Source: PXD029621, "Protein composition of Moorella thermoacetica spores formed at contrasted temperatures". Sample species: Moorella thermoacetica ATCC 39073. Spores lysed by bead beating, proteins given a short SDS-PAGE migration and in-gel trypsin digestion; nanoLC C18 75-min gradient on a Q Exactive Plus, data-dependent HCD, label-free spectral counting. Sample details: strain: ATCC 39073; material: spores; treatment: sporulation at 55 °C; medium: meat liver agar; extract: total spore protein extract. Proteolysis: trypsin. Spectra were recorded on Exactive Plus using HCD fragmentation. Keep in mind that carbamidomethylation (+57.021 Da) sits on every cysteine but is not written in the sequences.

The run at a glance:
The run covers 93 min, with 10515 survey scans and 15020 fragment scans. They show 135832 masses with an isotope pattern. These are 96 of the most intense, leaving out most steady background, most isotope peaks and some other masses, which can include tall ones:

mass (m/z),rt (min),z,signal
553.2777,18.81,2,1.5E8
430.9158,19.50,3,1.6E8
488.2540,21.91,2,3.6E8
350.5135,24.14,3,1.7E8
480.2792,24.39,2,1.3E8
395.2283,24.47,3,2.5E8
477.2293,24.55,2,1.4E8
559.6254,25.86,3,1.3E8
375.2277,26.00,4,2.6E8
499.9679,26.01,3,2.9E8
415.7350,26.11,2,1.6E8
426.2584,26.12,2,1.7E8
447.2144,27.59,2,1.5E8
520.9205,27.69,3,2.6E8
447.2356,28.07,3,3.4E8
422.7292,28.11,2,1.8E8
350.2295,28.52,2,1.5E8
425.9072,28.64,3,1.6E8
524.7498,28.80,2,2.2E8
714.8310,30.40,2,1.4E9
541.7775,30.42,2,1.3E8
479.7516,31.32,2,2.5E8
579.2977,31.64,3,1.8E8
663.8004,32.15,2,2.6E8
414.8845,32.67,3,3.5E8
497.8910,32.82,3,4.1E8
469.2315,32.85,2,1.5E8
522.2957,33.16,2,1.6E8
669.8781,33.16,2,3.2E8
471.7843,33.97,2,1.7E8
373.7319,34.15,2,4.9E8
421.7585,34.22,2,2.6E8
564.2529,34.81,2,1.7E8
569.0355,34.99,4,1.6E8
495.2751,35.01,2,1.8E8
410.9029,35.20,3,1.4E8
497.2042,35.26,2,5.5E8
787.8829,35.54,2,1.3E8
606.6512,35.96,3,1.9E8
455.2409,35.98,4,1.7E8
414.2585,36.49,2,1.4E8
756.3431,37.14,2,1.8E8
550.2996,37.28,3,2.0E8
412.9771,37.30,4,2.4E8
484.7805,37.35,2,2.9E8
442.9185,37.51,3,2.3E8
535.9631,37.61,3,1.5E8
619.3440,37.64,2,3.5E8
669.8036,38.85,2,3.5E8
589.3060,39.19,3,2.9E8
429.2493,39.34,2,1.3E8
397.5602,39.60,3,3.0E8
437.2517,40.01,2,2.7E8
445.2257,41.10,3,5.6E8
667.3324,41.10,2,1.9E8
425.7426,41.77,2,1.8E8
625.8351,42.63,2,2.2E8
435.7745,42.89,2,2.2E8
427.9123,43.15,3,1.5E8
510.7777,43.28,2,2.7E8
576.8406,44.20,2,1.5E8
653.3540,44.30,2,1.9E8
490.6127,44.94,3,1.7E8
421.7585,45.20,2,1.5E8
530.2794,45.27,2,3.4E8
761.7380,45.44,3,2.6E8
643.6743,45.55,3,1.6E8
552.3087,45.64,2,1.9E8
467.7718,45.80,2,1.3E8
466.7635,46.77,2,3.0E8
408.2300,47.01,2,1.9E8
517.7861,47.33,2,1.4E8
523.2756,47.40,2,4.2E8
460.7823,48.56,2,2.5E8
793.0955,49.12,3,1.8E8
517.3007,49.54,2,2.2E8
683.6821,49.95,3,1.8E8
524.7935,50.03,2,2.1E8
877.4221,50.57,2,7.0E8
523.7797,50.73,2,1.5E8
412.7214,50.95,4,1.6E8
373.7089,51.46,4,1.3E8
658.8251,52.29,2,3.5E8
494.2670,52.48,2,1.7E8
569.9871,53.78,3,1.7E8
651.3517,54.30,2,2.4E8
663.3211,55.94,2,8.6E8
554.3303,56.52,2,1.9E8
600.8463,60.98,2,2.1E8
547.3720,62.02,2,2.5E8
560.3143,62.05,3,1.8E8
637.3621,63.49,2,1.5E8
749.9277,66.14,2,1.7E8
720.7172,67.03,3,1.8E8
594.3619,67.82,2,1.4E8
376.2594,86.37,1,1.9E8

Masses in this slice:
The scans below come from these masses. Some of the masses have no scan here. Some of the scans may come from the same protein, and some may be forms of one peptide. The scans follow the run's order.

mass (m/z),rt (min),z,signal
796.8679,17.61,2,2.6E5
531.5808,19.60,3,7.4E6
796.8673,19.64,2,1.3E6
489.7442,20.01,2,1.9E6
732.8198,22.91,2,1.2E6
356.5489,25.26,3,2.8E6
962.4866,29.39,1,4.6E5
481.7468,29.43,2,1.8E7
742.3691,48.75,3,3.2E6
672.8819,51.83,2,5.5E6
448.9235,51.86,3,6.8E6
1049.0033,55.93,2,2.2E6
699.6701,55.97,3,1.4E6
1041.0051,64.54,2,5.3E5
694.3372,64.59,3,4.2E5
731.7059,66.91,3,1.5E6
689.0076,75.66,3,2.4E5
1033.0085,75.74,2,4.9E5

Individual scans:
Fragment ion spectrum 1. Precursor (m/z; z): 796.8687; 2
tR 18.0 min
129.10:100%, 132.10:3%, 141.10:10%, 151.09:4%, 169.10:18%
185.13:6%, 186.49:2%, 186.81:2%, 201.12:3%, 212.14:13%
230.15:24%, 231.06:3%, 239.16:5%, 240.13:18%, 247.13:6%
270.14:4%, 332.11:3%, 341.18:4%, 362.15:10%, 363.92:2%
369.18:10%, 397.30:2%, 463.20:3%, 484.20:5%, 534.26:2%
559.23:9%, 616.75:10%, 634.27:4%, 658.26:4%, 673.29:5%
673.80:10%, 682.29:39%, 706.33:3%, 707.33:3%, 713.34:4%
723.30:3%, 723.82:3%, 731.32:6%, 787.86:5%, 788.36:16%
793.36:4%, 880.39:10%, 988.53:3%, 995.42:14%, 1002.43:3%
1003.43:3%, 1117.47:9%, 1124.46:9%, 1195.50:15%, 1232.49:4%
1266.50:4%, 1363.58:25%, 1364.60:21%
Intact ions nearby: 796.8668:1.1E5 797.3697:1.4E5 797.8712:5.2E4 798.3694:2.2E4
Interpreted peaks:
y1: 132.10
y2: 247.13
y3: 362.15
y4: 463.20
y6: 706.33
y7: 793.36
y8: 880.39
y9: 995.42
y10: 1124.46
y11: 1195.50
y13: 1363.58
y13^2+: 682.29
b2: 230.15
b7: 713.34
b13^2+: 673.80
b14^2+: 731.32
y13-H2O^2+: 673.29
y14-H2O^2+: 723.82
b2-H2O: 212.14
prec-H2O^2+: 787.86
prec-NH3^2+: 788.36
int(PA-CO): 141.10
int(PA): 169.10
int(DD): 231.06
int(PAA): 240.13
int(TPA): 270.14
int(EDS): 332.11
int(TPAA): 341.18
int(PAAE): 369.18
int(PAAED): 484.20
Best hit: KTPAAEDSSKDTDDI
Reliability: 99%
Protein: AraC family transcriptional regulator (Moth_1537, Q2RI93)

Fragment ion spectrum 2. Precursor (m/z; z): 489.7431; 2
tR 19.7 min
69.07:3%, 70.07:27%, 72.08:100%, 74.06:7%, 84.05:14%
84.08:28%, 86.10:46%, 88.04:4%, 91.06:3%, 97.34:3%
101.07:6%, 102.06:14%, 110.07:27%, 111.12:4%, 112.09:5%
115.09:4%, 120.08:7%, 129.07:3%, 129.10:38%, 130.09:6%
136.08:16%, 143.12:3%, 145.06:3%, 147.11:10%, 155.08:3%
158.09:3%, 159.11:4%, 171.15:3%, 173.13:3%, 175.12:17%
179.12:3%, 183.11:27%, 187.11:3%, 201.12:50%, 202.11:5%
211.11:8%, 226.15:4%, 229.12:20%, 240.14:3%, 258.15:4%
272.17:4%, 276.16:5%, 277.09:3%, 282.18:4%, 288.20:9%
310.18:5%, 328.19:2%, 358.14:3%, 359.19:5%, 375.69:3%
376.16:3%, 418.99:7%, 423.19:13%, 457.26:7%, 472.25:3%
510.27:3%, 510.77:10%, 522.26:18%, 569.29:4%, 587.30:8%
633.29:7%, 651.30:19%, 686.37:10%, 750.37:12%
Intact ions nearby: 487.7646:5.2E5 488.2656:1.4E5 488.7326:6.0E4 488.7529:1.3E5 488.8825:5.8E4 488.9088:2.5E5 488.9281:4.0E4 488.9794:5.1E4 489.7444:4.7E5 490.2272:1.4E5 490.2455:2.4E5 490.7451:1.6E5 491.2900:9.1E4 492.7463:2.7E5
Interpreted peaks:
y1: 147.11
y2: 276.16
y3: 423.19
y4: 522.26
y5: 651.30
y6: 750.37
y6^2+: 375.69
b2: 229.12
b3: 328.19
y1-H2O: 129.10
y1-NH3: 130.09
y2-H2O: 258.15
y3-CH4SO: 359.19
y5-CH4SO: 587.30
y5-H2O: 633.29
y6-CH4SO: 686.37
b2-H2O: 211.11
b3-H2O: 310.18
a1: 102.06
a2: 201.12
int(M(+15.99)E): 277.09
int(EVM(+15.99)-H2O): 358.14
int(EVM(+15.99)): 376.16
immonium V: 72.08
immonium E-H2O: 84.05
immonium K-NH3: 84.08
Best hit: EVVEVM(+15.99)EK
Reliability: 99%
Protein: AraC family transcriptional regulator (Moth_1537, Q2RI93)

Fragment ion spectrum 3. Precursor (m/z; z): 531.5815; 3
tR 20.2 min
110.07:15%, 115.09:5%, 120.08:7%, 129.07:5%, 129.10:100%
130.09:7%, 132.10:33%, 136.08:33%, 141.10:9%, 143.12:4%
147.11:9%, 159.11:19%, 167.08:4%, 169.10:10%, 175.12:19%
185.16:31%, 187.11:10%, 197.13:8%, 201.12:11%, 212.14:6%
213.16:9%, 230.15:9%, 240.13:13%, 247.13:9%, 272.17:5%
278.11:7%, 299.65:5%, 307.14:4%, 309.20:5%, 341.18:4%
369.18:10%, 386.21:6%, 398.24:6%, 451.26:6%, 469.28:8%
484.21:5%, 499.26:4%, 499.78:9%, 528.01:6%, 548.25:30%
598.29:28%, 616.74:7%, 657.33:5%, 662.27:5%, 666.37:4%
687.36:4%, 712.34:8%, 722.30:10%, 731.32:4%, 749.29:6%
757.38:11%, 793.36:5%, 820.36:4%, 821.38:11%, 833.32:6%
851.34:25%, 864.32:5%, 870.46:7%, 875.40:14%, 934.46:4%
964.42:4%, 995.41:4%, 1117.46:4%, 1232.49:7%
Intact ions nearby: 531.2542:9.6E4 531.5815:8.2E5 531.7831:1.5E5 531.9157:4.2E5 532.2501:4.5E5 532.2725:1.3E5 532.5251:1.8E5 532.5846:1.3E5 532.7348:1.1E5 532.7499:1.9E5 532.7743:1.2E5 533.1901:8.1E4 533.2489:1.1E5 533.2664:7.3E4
Same neutral mass as scan 1, at another charge, but 2 min later. Recurring here: that scan's b2, b14^2+, y1, y2, y7 and y9.
Interpreted peaks:
y1: 132.10
y2: 247.13
y7: 793.36
y9: 995.41
b2: 230.15
b4: 398.24
b5: 469.28
b14^2+: 731.32
b2-H2O: 212.14
b5-H2O: 451.26
Best hit: KTPAAEDSSKDTDDI
Reliability: 90%
Protein: AraC family transcriptional regulator (Moth_1537, Q2RI93)

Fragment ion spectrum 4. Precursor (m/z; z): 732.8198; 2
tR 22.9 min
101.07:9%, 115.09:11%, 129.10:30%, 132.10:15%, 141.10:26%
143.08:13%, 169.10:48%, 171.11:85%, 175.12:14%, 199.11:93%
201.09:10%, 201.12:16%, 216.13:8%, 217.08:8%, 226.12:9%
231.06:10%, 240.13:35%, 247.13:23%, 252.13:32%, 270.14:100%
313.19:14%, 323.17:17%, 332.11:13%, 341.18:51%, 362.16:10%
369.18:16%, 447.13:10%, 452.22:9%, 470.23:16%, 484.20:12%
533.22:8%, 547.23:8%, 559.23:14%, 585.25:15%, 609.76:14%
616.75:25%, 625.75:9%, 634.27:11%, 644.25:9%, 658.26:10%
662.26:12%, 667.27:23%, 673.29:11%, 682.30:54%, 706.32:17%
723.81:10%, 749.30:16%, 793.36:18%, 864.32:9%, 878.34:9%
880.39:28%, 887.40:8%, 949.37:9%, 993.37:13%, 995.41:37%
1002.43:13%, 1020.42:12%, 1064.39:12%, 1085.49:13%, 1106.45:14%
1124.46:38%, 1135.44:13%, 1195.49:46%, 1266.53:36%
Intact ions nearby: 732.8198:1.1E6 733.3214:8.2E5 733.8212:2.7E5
Compared with scan 3, this peptide measures about 128.10 Da lighter. Shared peaks include that scan's y1, y2, y7 and y9. Shifted by that mass, divided by the ion's charge: scan 3's b4 to 270.14 (b3 here), b5 to 341.18 (b4 here), b14^2+ to 667.27 (b13^2+ here).
Interpreted peaks:
y1: 132.10
y2: 247.13
y3: 362.16
y6: 706.32
y7: 793.36
y8: 880.39
y9: 995.41
y10: 1124.46
y11: 1195.49
y12: 1266.53
y13^2+: 682.30
b2: 199.11
b3: 270.14
b4: 341.18
b5: 470.23
b6: 585.25
b10: 1002.43
b12^2+: 609.76
b13^2+: 667.27
y10-H2O: 1106.45
y13-H2O^2+: 673.29
b3-H2O: 252.13
b4-H2O: 323.17
b5-H2O: 452.22
a2: 171.11
a4: 313.19
int(AA-CO): 115.09
int(PA-CO): 141.10
int(AA): 143.08
int(PA): 169.10
int(AE): 201.09
int(SK): 216.13
int(DT): 217.08
int(DD): 231.06
int(PAA): 240.13
int(EDS): 332.11
int(PAAE): 369.18
int(DTDD): 447.13
int(PAAED): 484.20
Best hit: TPAAEDSSKDTDDI
Reliability: 99%
Protein: AraC family transcriptional regulator (Moth_1537, Q2RI93)

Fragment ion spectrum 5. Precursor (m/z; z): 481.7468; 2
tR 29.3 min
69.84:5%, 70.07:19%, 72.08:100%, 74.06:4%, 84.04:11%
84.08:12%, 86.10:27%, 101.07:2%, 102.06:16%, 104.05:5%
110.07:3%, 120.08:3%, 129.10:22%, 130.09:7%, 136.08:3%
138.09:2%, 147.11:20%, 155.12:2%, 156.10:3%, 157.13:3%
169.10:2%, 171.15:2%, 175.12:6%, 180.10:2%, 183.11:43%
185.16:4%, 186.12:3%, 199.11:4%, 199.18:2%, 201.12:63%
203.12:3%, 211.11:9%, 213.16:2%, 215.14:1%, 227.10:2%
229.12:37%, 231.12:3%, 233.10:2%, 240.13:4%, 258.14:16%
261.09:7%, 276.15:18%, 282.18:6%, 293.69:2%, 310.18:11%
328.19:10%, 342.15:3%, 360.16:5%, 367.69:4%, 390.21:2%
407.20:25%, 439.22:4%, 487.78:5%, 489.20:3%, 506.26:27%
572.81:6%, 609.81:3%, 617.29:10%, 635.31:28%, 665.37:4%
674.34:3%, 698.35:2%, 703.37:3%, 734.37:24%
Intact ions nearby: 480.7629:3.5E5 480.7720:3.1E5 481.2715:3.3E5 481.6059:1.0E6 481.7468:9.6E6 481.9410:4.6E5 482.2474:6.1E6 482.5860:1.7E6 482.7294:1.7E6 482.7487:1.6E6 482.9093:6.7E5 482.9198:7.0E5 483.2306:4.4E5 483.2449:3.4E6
Compared with scan 2, the neutral mass is about 15.99 Da lighter. The peaks in common include scan 2's b2, b3, y1 and y2. Moved by the same mass, divided by the ion's charge: that scan's y3 to 407.20, y4 to 506.26, y5 to 635.31, y6 to 734.37, y6^2+ to 367.69.
Interpreted peaks:
y1: 147.11
y2: 276.15
y3: 407.20
y4: 506.26
y5: 635.31
y6: 734.37
y6^2+: 367.69
b2: 229.12
b3: 328.19
y1-H2O: 129.10
y1-NH3: 130.09
y2-H2O: 258.14
y5-H2O: 617.29
b2-H2O: 211.11
b3-H2O: 310.18
b4-H2O: 439.22
a1: 102.06
a2: 201.12
int(VM-CO): 203.12
int(VM): 231.12
int(ME-CO): 233.10
int(ME): 261.09
int(EVM-H2O): 342.15
int(EVM): 360.16
int(EVME): 489.20
immonium V: 72.08
immonium E-H2O: 84.04
immonium K-NH3: 84.08
immonium M: 104.05
Best hit: EVVEVMEK
Reliability: 99%
Protein: AraC family transcriptional regulator (Moth_1537, Q2RI93)

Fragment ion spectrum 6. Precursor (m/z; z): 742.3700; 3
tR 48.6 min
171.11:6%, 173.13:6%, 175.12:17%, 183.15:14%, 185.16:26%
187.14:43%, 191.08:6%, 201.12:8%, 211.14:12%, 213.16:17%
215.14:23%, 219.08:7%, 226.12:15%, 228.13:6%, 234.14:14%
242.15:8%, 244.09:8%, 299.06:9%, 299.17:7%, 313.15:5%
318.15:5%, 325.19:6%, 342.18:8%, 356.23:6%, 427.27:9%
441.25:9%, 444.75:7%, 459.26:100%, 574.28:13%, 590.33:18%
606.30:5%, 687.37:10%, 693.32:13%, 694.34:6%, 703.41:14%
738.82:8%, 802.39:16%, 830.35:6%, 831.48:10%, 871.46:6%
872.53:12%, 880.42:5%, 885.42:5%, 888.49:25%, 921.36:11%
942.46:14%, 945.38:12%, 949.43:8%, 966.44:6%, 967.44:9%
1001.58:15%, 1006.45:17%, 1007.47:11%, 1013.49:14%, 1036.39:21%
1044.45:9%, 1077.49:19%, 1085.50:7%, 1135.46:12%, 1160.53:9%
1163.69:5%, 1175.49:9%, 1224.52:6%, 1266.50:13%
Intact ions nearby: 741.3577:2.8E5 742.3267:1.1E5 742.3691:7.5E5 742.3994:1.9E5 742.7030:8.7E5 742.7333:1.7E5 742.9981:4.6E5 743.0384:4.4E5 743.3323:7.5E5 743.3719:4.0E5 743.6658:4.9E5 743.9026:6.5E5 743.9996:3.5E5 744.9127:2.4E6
Interpreted peaks:
y2: 234.14
y4: 459.26
y5: 574.28
y6: 687.37
y7: 802.39
y8: 949.43
y9: 1006.45
y10: 1077.49
y11: 1224.52
b3: 356.23
b4: 427.27
b5: 590.33
b6: 703.41
b7: 831.48
b8: 888.49
b8^2+: 444.75
b9: 1001.58
y4-H2O: 441.25
y9-CH4SO: 942.46
y10-CH4SO: 1013.49
y11-CH4SO: 1160.53
b8-NH3: 871.46
int(QVA): 299.17
int(PQS): 313.15
int(GLM(+15.99)): 318.15
Best hit: KQVAYLQGLM(+15.99)AGM(+15.99)DLDPQSK
Reliability: 99%
Protein: AraC family transcriptional regulator (Moth_1537, Q2RI93)

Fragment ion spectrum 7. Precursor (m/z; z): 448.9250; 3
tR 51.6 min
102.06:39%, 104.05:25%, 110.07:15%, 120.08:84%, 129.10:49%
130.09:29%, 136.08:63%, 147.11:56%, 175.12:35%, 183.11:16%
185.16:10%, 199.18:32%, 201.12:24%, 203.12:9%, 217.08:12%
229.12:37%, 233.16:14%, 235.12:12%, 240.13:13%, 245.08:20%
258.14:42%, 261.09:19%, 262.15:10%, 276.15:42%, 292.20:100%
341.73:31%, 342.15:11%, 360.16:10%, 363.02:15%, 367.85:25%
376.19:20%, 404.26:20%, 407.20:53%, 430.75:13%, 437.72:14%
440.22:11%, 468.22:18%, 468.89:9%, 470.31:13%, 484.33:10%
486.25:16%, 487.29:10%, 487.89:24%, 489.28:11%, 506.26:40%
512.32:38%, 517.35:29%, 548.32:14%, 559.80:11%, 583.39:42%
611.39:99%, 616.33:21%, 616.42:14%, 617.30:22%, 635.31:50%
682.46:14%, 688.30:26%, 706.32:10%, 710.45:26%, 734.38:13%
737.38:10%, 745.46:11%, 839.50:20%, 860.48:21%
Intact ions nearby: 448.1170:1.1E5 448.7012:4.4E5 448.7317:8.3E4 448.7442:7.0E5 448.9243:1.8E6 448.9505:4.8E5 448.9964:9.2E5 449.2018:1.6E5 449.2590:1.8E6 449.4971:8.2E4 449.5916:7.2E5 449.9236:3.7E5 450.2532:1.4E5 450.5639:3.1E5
Compared with scan 5, this peptide measures about 382.27 Da heavier. Recurring here: scan 5's y1, y2, y3, y4, y5 and y6. Moved by the same mass: that scan's b2 to 611.39 (b5 here), b3 to 710.45 (b6 here).
Interpreted peaks:
y1: 147.11
y2: 276.15
y3: 407.20
y4: 506.26
y5: 635.31
y6: 734.38
y9^2+: 559.80
y10^2+: 616.33
b4: 512.32
b5: 611.39
b6: 710.45
b7: 839.50
y1-H2O: 129.10
y1-NH3: 130.09
y2-H2O: 258.14
y5-H2O: 617.30
a2: 199.18
a4: 484.33
a5: 583.39
a6: 682.46
int(EVM-H2O): 342.15
int(EVM): 360.16
immonium E: 102.06
immonium M: 104.05
Best hit: LLREVVEVMEK
Reliability: 99%
Protein: AraC family transcriptional regulator (Moth_1537, Q2RI93)

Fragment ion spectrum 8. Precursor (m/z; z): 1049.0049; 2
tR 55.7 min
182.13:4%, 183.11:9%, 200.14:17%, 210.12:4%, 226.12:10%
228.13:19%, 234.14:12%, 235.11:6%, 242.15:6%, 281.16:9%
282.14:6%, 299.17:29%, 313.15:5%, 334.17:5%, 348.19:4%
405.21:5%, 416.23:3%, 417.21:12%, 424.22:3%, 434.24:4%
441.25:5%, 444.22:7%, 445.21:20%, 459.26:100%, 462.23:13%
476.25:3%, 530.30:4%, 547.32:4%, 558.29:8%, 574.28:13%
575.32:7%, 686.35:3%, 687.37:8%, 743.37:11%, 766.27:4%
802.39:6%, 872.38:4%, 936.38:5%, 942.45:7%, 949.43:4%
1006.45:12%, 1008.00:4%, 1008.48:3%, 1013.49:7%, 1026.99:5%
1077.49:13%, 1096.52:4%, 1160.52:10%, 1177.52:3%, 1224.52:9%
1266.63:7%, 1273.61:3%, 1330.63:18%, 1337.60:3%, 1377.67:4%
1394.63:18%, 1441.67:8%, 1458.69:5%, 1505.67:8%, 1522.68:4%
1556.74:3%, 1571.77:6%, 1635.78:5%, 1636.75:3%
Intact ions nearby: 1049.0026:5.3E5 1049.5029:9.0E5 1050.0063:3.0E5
Relative to scan 6, the neutral mass is about 128.09 Da lighter. The peaks in common include that scan's y4, y5, y6, y7, y8, y9, y10 and y11. Moved by the same mass: that scan's b3 to 228.13 (b2 here), b4 to 299.17 (b3 here), b5 to 462.23 (b4 here), b6 to 575.32 (b5 here).
Interpreted peaks:
y2: 234.14
y4: 459.26
y5: 574.28
y6: 687.37
y7: 802.39
y8: 949.43
y9: 1006.45
y10: 1077.49
y11: 1224.52
y12: 1337.60
y13: 1394.63
y14: 1522.68
y15: 1635.78
b2: 228.13
b3: 299.17
b4: 462.23
b5: 575.32
y4-H2O: 441.25
y9-CH4SO: 942.45
y10-CH4SO: 1013.49
y11-CH4SO: 1160.52
y12-CH4SO: 1273.61
y13-CH4SO: 1330.63
y14-CH4SO: 1458.69
y14-NH3: 1505.67
y15-CH4SO: 1571.77
b2-H2O: 210.12
b3-H2O: 281.16
b3-NH3: 282.14
b4-H2O: 444.22
b4-NH3: 445.21
b5-NH3: 558.29
b6-NH3: 686.35
b7-NH3: 743.37
a2: 200.14
a4: 434.24
a5: 547.32
int(PQ): 226.12
int(AY): 235.11
int(LQ): 242.15
int(PQS): 313.15
int(VAY): 334.17
int(AYL): 348.19
int(YLQ): 405.21
int(AYLQ): 476.25
Best hit: QVAYLQGLM(+15.99)AGM(+15.99)DLDPQSK
Reliability: 99%
Protein: AraC family transcriptional regulator (Moth_1537, Q2RI93)

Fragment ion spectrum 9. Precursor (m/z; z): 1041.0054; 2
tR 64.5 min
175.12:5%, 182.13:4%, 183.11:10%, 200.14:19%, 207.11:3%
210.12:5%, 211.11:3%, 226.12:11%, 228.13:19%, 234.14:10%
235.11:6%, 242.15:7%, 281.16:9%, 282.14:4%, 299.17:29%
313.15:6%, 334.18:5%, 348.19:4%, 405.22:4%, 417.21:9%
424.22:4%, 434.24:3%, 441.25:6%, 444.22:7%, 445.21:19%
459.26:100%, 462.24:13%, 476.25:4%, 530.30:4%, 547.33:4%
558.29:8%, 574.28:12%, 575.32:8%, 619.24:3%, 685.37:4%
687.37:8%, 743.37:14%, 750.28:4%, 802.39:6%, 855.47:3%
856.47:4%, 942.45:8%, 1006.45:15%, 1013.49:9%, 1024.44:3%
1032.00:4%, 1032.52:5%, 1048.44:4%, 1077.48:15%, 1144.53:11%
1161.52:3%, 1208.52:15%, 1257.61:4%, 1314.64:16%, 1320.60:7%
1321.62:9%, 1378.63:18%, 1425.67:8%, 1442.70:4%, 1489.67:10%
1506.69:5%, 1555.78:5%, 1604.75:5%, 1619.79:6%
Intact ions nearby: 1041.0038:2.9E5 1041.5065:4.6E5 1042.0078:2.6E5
Against scan 8, this peptide measures about 16.00 Da lighter. The peaks in common include scan 8's b5, y2, y4, y5, y6, y7, y9 and y10. Moved by the same mass: scan 8's y11 to 1208.52, y12 to 1321.62, y13 to 1378.63, y14 to 1506.69.
Interpreted peaks:
y2: 234.14
y4: 459.26
y5: 574.28
y6: 687.37
y7: 802.39
y9: 1006.45
y10: 1077.48
y11: 1208.52
y12: 1321.62
y13: 1378.63
y14: 1506.69
b2: 228.13
b3: 299.17
b4: 462.24
b5: 575.32
y4-H2O: 441.25
y9-CH4SO: 942.45
y10-CH4SO: 1013.49
y11-CH4SO: 1144.53
y12-CH4SO: 1257.61
y13-CH4SO: 1314.64
y14-CH4SO: 1442.70
y14-NH3: 1489.67
y15-CH4SO: 1555.78
b2-H2O: 210.12
b2-NH3: 211.11
b3-H2O: 281.16
b3-NH3: 282.14
b4-H2O: 444.22
b4-NH3: 445.21
b5-NH3: 558.29
b6-H2O: 685.37
b7-NH3: 743.37
b8-H2O: 855.47
b15-H2O: 1604.75
a2: 200.14
a4: 434.24
a5: 547.33
prec-H2O^2+: 1032.00
int(AY-CO): 207.11
int(PQ): 226.12
int(AY): 235.11
int(LQ): 242.15
int(PQS): 313.15
int(VAY): 334.18
int(AYL): 348.19
int(YLQ): 405.22
int(AYLQ): 476.25
Best hit: QVAYLQGLMAGM(+15.99)DLDPQSK
Reliability: 99%
Protein: AraC family transcriptional regulator (Moth_1537, Q2RI93)

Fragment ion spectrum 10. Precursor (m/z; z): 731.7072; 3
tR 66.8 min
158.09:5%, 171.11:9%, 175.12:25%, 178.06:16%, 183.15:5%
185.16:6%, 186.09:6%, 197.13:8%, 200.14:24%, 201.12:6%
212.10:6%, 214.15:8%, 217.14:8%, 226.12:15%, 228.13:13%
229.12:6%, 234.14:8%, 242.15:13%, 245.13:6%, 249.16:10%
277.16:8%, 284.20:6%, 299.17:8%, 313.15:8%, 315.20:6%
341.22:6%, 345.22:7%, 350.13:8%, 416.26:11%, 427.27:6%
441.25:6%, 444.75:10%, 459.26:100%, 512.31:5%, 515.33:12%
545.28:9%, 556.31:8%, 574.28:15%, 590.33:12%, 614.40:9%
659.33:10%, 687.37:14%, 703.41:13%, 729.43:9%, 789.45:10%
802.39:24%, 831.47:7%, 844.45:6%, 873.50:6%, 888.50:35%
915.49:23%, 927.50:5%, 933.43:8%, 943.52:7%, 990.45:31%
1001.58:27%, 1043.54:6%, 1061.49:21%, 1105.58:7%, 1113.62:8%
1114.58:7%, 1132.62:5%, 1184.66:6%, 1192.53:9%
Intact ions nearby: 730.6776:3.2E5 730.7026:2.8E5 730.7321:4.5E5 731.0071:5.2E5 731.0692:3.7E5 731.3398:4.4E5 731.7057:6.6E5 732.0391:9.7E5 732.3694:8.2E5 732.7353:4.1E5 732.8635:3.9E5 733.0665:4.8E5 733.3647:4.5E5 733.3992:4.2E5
Against scan 6, this peptide measures about 31.99 Da lighter. Recurring here: that scan's b8, b8^2+, b9, y2, y4, y5, y6 and y7. Shifted by that mass: that scan's y11 to 1192.53.
Interpreted peaks:
y2: 234.14
y4: 459.26
y5: 574.28
y6: 687.37
y7: 802.39
y8: 933.43
y9: 990.45
y10: 1061.49
y11: 1192.53
b4: 427.27
b5: 590.33
b6: 703.41
b7: 831.47
b8: 888.50
b8^2+: 444.75
b9: 1001.58
b10: 1132.62
y4-H2O: 441.25
int(QG-CO): 158.09
int(VA): 171.11
int(QG): 186.09
int(QV-CO): 200.14
int(DL-CO): 201.12
int(LQ-CO): 214.15
int(LM-CO): 217.14
int(PQ): 226.12
int(QV): 228.13
int(DL): 229.12
int(LQ): 242.15
int(LM): 245.13
int(YL-CO): 249.16
int(YL): 277.16
int(QVA): 299.17
int(PQS): 313.15
Best hit: KQVAYLQGLMAGMDLDPQSK
Reliability: 99%
Protein: AraC family transcriptional regulator (Moth_1537, Q2RI93)

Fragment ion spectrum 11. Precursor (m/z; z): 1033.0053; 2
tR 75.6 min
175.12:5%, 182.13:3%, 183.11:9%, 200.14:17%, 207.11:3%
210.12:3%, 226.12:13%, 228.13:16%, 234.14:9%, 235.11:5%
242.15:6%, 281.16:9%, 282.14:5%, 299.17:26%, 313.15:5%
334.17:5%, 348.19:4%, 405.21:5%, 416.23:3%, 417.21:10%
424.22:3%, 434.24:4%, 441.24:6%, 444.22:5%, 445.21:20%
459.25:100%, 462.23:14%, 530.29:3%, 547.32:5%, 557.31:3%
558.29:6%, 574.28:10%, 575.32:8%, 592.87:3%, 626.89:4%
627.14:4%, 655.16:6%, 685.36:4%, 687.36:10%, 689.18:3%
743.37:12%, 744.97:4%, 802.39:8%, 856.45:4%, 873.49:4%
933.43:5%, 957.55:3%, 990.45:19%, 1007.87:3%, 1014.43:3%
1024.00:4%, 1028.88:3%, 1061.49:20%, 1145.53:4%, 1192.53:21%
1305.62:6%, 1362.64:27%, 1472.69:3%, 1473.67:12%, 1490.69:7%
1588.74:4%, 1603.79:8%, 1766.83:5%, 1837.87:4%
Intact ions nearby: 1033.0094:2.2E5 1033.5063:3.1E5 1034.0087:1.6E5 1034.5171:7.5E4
Relative to scan 9, the neutral mass is about 16.00 Da lighter. The peaks in common include that scan's b3, b4, b5, y2, y4, y5, y6 and y7. Moved by the same mass: that scan's y9 to 990.45, y10 to 1061.49, y11 to 1192.53, y12 to 1305.62, y13 to 1362.64.
Interpreted peaks:
y2: 234.14
y4: 459.25
y5: 574.28
y6: 687.36
y7: 802.39
y8: 933.43
y9: 990.45
y10: 1061.49
y11: 1192.53
y12: 1305.62
y13: 1362.64
y14: 1490.69
y15: 1603.79
y16: 1766.83
y17: 1837.87
b2: 228.13
b3: 299.17
b4: 462.23
b5: 575.32
b8: 873.49
y4-H2O: 441.24
y14-H2O: 1472.69
y14-NH3: 1473.67
b2-H2O: 210.12
b3-H2O: 281.16
b3-NH3: 282.14
b4-H2O: 444.22
b4-NH3: 445.21
b5-H2O: 557.31
b5-NH3: 558.29
b6-H2O: 685.36
b7-NH3: 743.37
b8-NH3: 856.45
b15-H2O: 1588.74
a2: 200.14
a4: 434.24
a5: 547.32
prec-H2O^2+: 1024.00
int(AY-CO): 207.11
int(PQ): 226.12
int(AY): 235.11
int(LQ): 242.15
int(PQS): 313.15
int(VAY): 334.17
int(AYL): 348.19
int(YLQ): 405.21
Best hit: QVAYLQGLMAGMDLDPQSK
Reliability: 99%
Protein: AraC family transcriptional regulator (Moth_1537, Q2RI93)

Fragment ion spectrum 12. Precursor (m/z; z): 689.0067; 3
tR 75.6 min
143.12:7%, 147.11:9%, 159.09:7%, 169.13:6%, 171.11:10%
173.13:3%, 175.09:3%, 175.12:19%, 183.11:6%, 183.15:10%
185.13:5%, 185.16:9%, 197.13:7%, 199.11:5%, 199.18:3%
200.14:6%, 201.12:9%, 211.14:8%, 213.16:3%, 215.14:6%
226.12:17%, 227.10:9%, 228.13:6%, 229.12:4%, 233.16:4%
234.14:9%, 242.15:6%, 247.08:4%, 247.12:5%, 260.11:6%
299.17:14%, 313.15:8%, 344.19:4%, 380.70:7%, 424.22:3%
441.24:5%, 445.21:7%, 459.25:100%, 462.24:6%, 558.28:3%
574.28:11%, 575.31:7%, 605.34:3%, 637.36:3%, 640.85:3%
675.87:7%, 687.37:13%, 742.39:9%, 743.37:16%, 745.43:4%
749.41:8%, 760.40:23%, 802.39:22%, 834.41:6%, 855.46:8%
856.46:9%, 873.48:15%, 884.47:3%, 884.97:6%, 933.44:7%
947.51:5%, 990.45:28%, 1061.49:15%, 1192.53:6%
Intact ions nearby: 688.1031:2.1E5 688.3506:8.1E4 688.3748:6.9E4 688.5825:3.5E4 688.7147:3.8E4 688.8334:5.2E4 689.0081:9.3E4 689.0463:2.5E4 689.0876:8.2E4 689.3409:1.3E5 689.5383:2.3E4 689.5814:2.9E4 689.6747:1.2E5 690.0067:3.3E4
Same neutral mass as scan 11, in a different charge state and at about the same time. The peaks in common include that scan's y2, y4, y5, y6, y7, y9, y10 and y11.
Interpreted peaks:
y1: 147.11
y2: 234.14
y4: 459.25
y5: 574.28
y6: 687.37
y7: 802.39
y9: 990.45
y10: 1061.49
y11: 1192.53
b2: 228.13
b3: 299.17
b4: 462.24
b5: 575.31
b7: 760.40
b8: 873.48
y3-H2O: 344.19
y4-H2O: 441.24
b4-NH3: 445.21
b5-NH3: 558.28
b7-H2O: 742.39
b7-NH3: 743.37
b8-H2O: 855.46
a2: 200.14
int(VA-CO): 143.12
int(VA): 171.11
int(DL-CO): 201.12
int(PQ): 226.12
int(DL): 229.12
int(LQ): 242.15
int(MD): 247.08
int(MAG): 260.11
int(PQS): 313.15
Best hit: QVAYLQGLMAGMDLDPQSK
Reliability: 99%
Protein: AraC family transcriptional regulator (Moth_1537, Q2RI93)

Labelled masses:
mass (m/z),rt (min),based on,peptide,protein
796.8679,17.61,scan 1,KTPAAEDSSKDTDDI,AraC family transcriptional regulator (Q2RI93)
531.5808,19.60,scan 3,KTPAAEDSSKDTDDI,AraC family transcriptional regulator (Q2RI93)
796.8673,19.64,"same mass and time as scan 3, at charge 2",KTPAAEDSSKDTDDI,AraC family transcriptional regulator (Q2RI93)
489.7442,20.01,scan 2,EVVEVM(+15.99)EK,AraC family transcriptional regulator (Q2RI93)
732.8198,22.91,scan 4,TPAAEDSSKDTDDI,AraC family transcriptional regulator (Q2RI93)
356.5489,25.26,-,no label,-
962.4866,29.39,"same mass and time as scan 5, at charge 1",EVVEVMEK,AraC family transcriptional regulator (Q2RI93)
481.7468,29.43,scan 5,EVVEVMEK,AraC family transcriptional regulator (Q2RI93)
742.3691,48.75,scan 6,KQVAYLQGLM(+15.99)AGM(+15.99)DLDPQSK,AraC family transcriptional regulator (Q2RI93)
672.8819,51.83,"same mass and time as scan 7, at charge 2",LLREVVEVMEK,AraC family transcriptional regulator (Q2RI93)
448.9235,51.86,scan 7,LLREVVEVMEK,AraC family transcriptional regulator (Q2RI93)
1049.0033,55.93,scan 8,QVAYLQGLM(+15.99)AGM(+15.99)DLDPQSK,AraC family transcriptional regulator (Q2RI93)
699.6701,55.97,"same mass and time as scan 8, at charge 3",QVAYLQGLM(+15.99)AGM(+15.99)DLDPQSK,AraC family transcriptional regulator (Q2RI93)
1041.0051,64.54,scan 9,QVAYLQGLMAGM(+15.99)DLDPQSK,AraC family transcriptional regulator (Q2RI93)
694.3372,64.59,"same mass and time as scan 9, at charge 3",QVAYLQGLMAGM(+15.99)DLDPQSK,AraC family transcriptional regulator (Q2RI93)
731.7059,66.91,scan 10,KQVAYLQGLMAGMDLDPQSK,AraC family transcriptional regulator (Q2RI93)
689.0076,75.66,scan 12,QVAYLQGLMAGMDLDPQSK,AraC family transcriptional regulator (Q2RI93)
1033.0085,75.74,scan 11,QVAYLQGLMAGMDLDPQSK,AraC family transcriptional regulator (Q2RI93)

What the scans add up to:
- Scans 1, 2, 3, 4, 5, 6, 7, 8, 9, 10, 11 and 12: 6 peptides of AraC family transcriptional regulator (Moth_1537, Q2RI93). These scans cover residues 6-25, 29-39 and 156-170 of its 170 residues.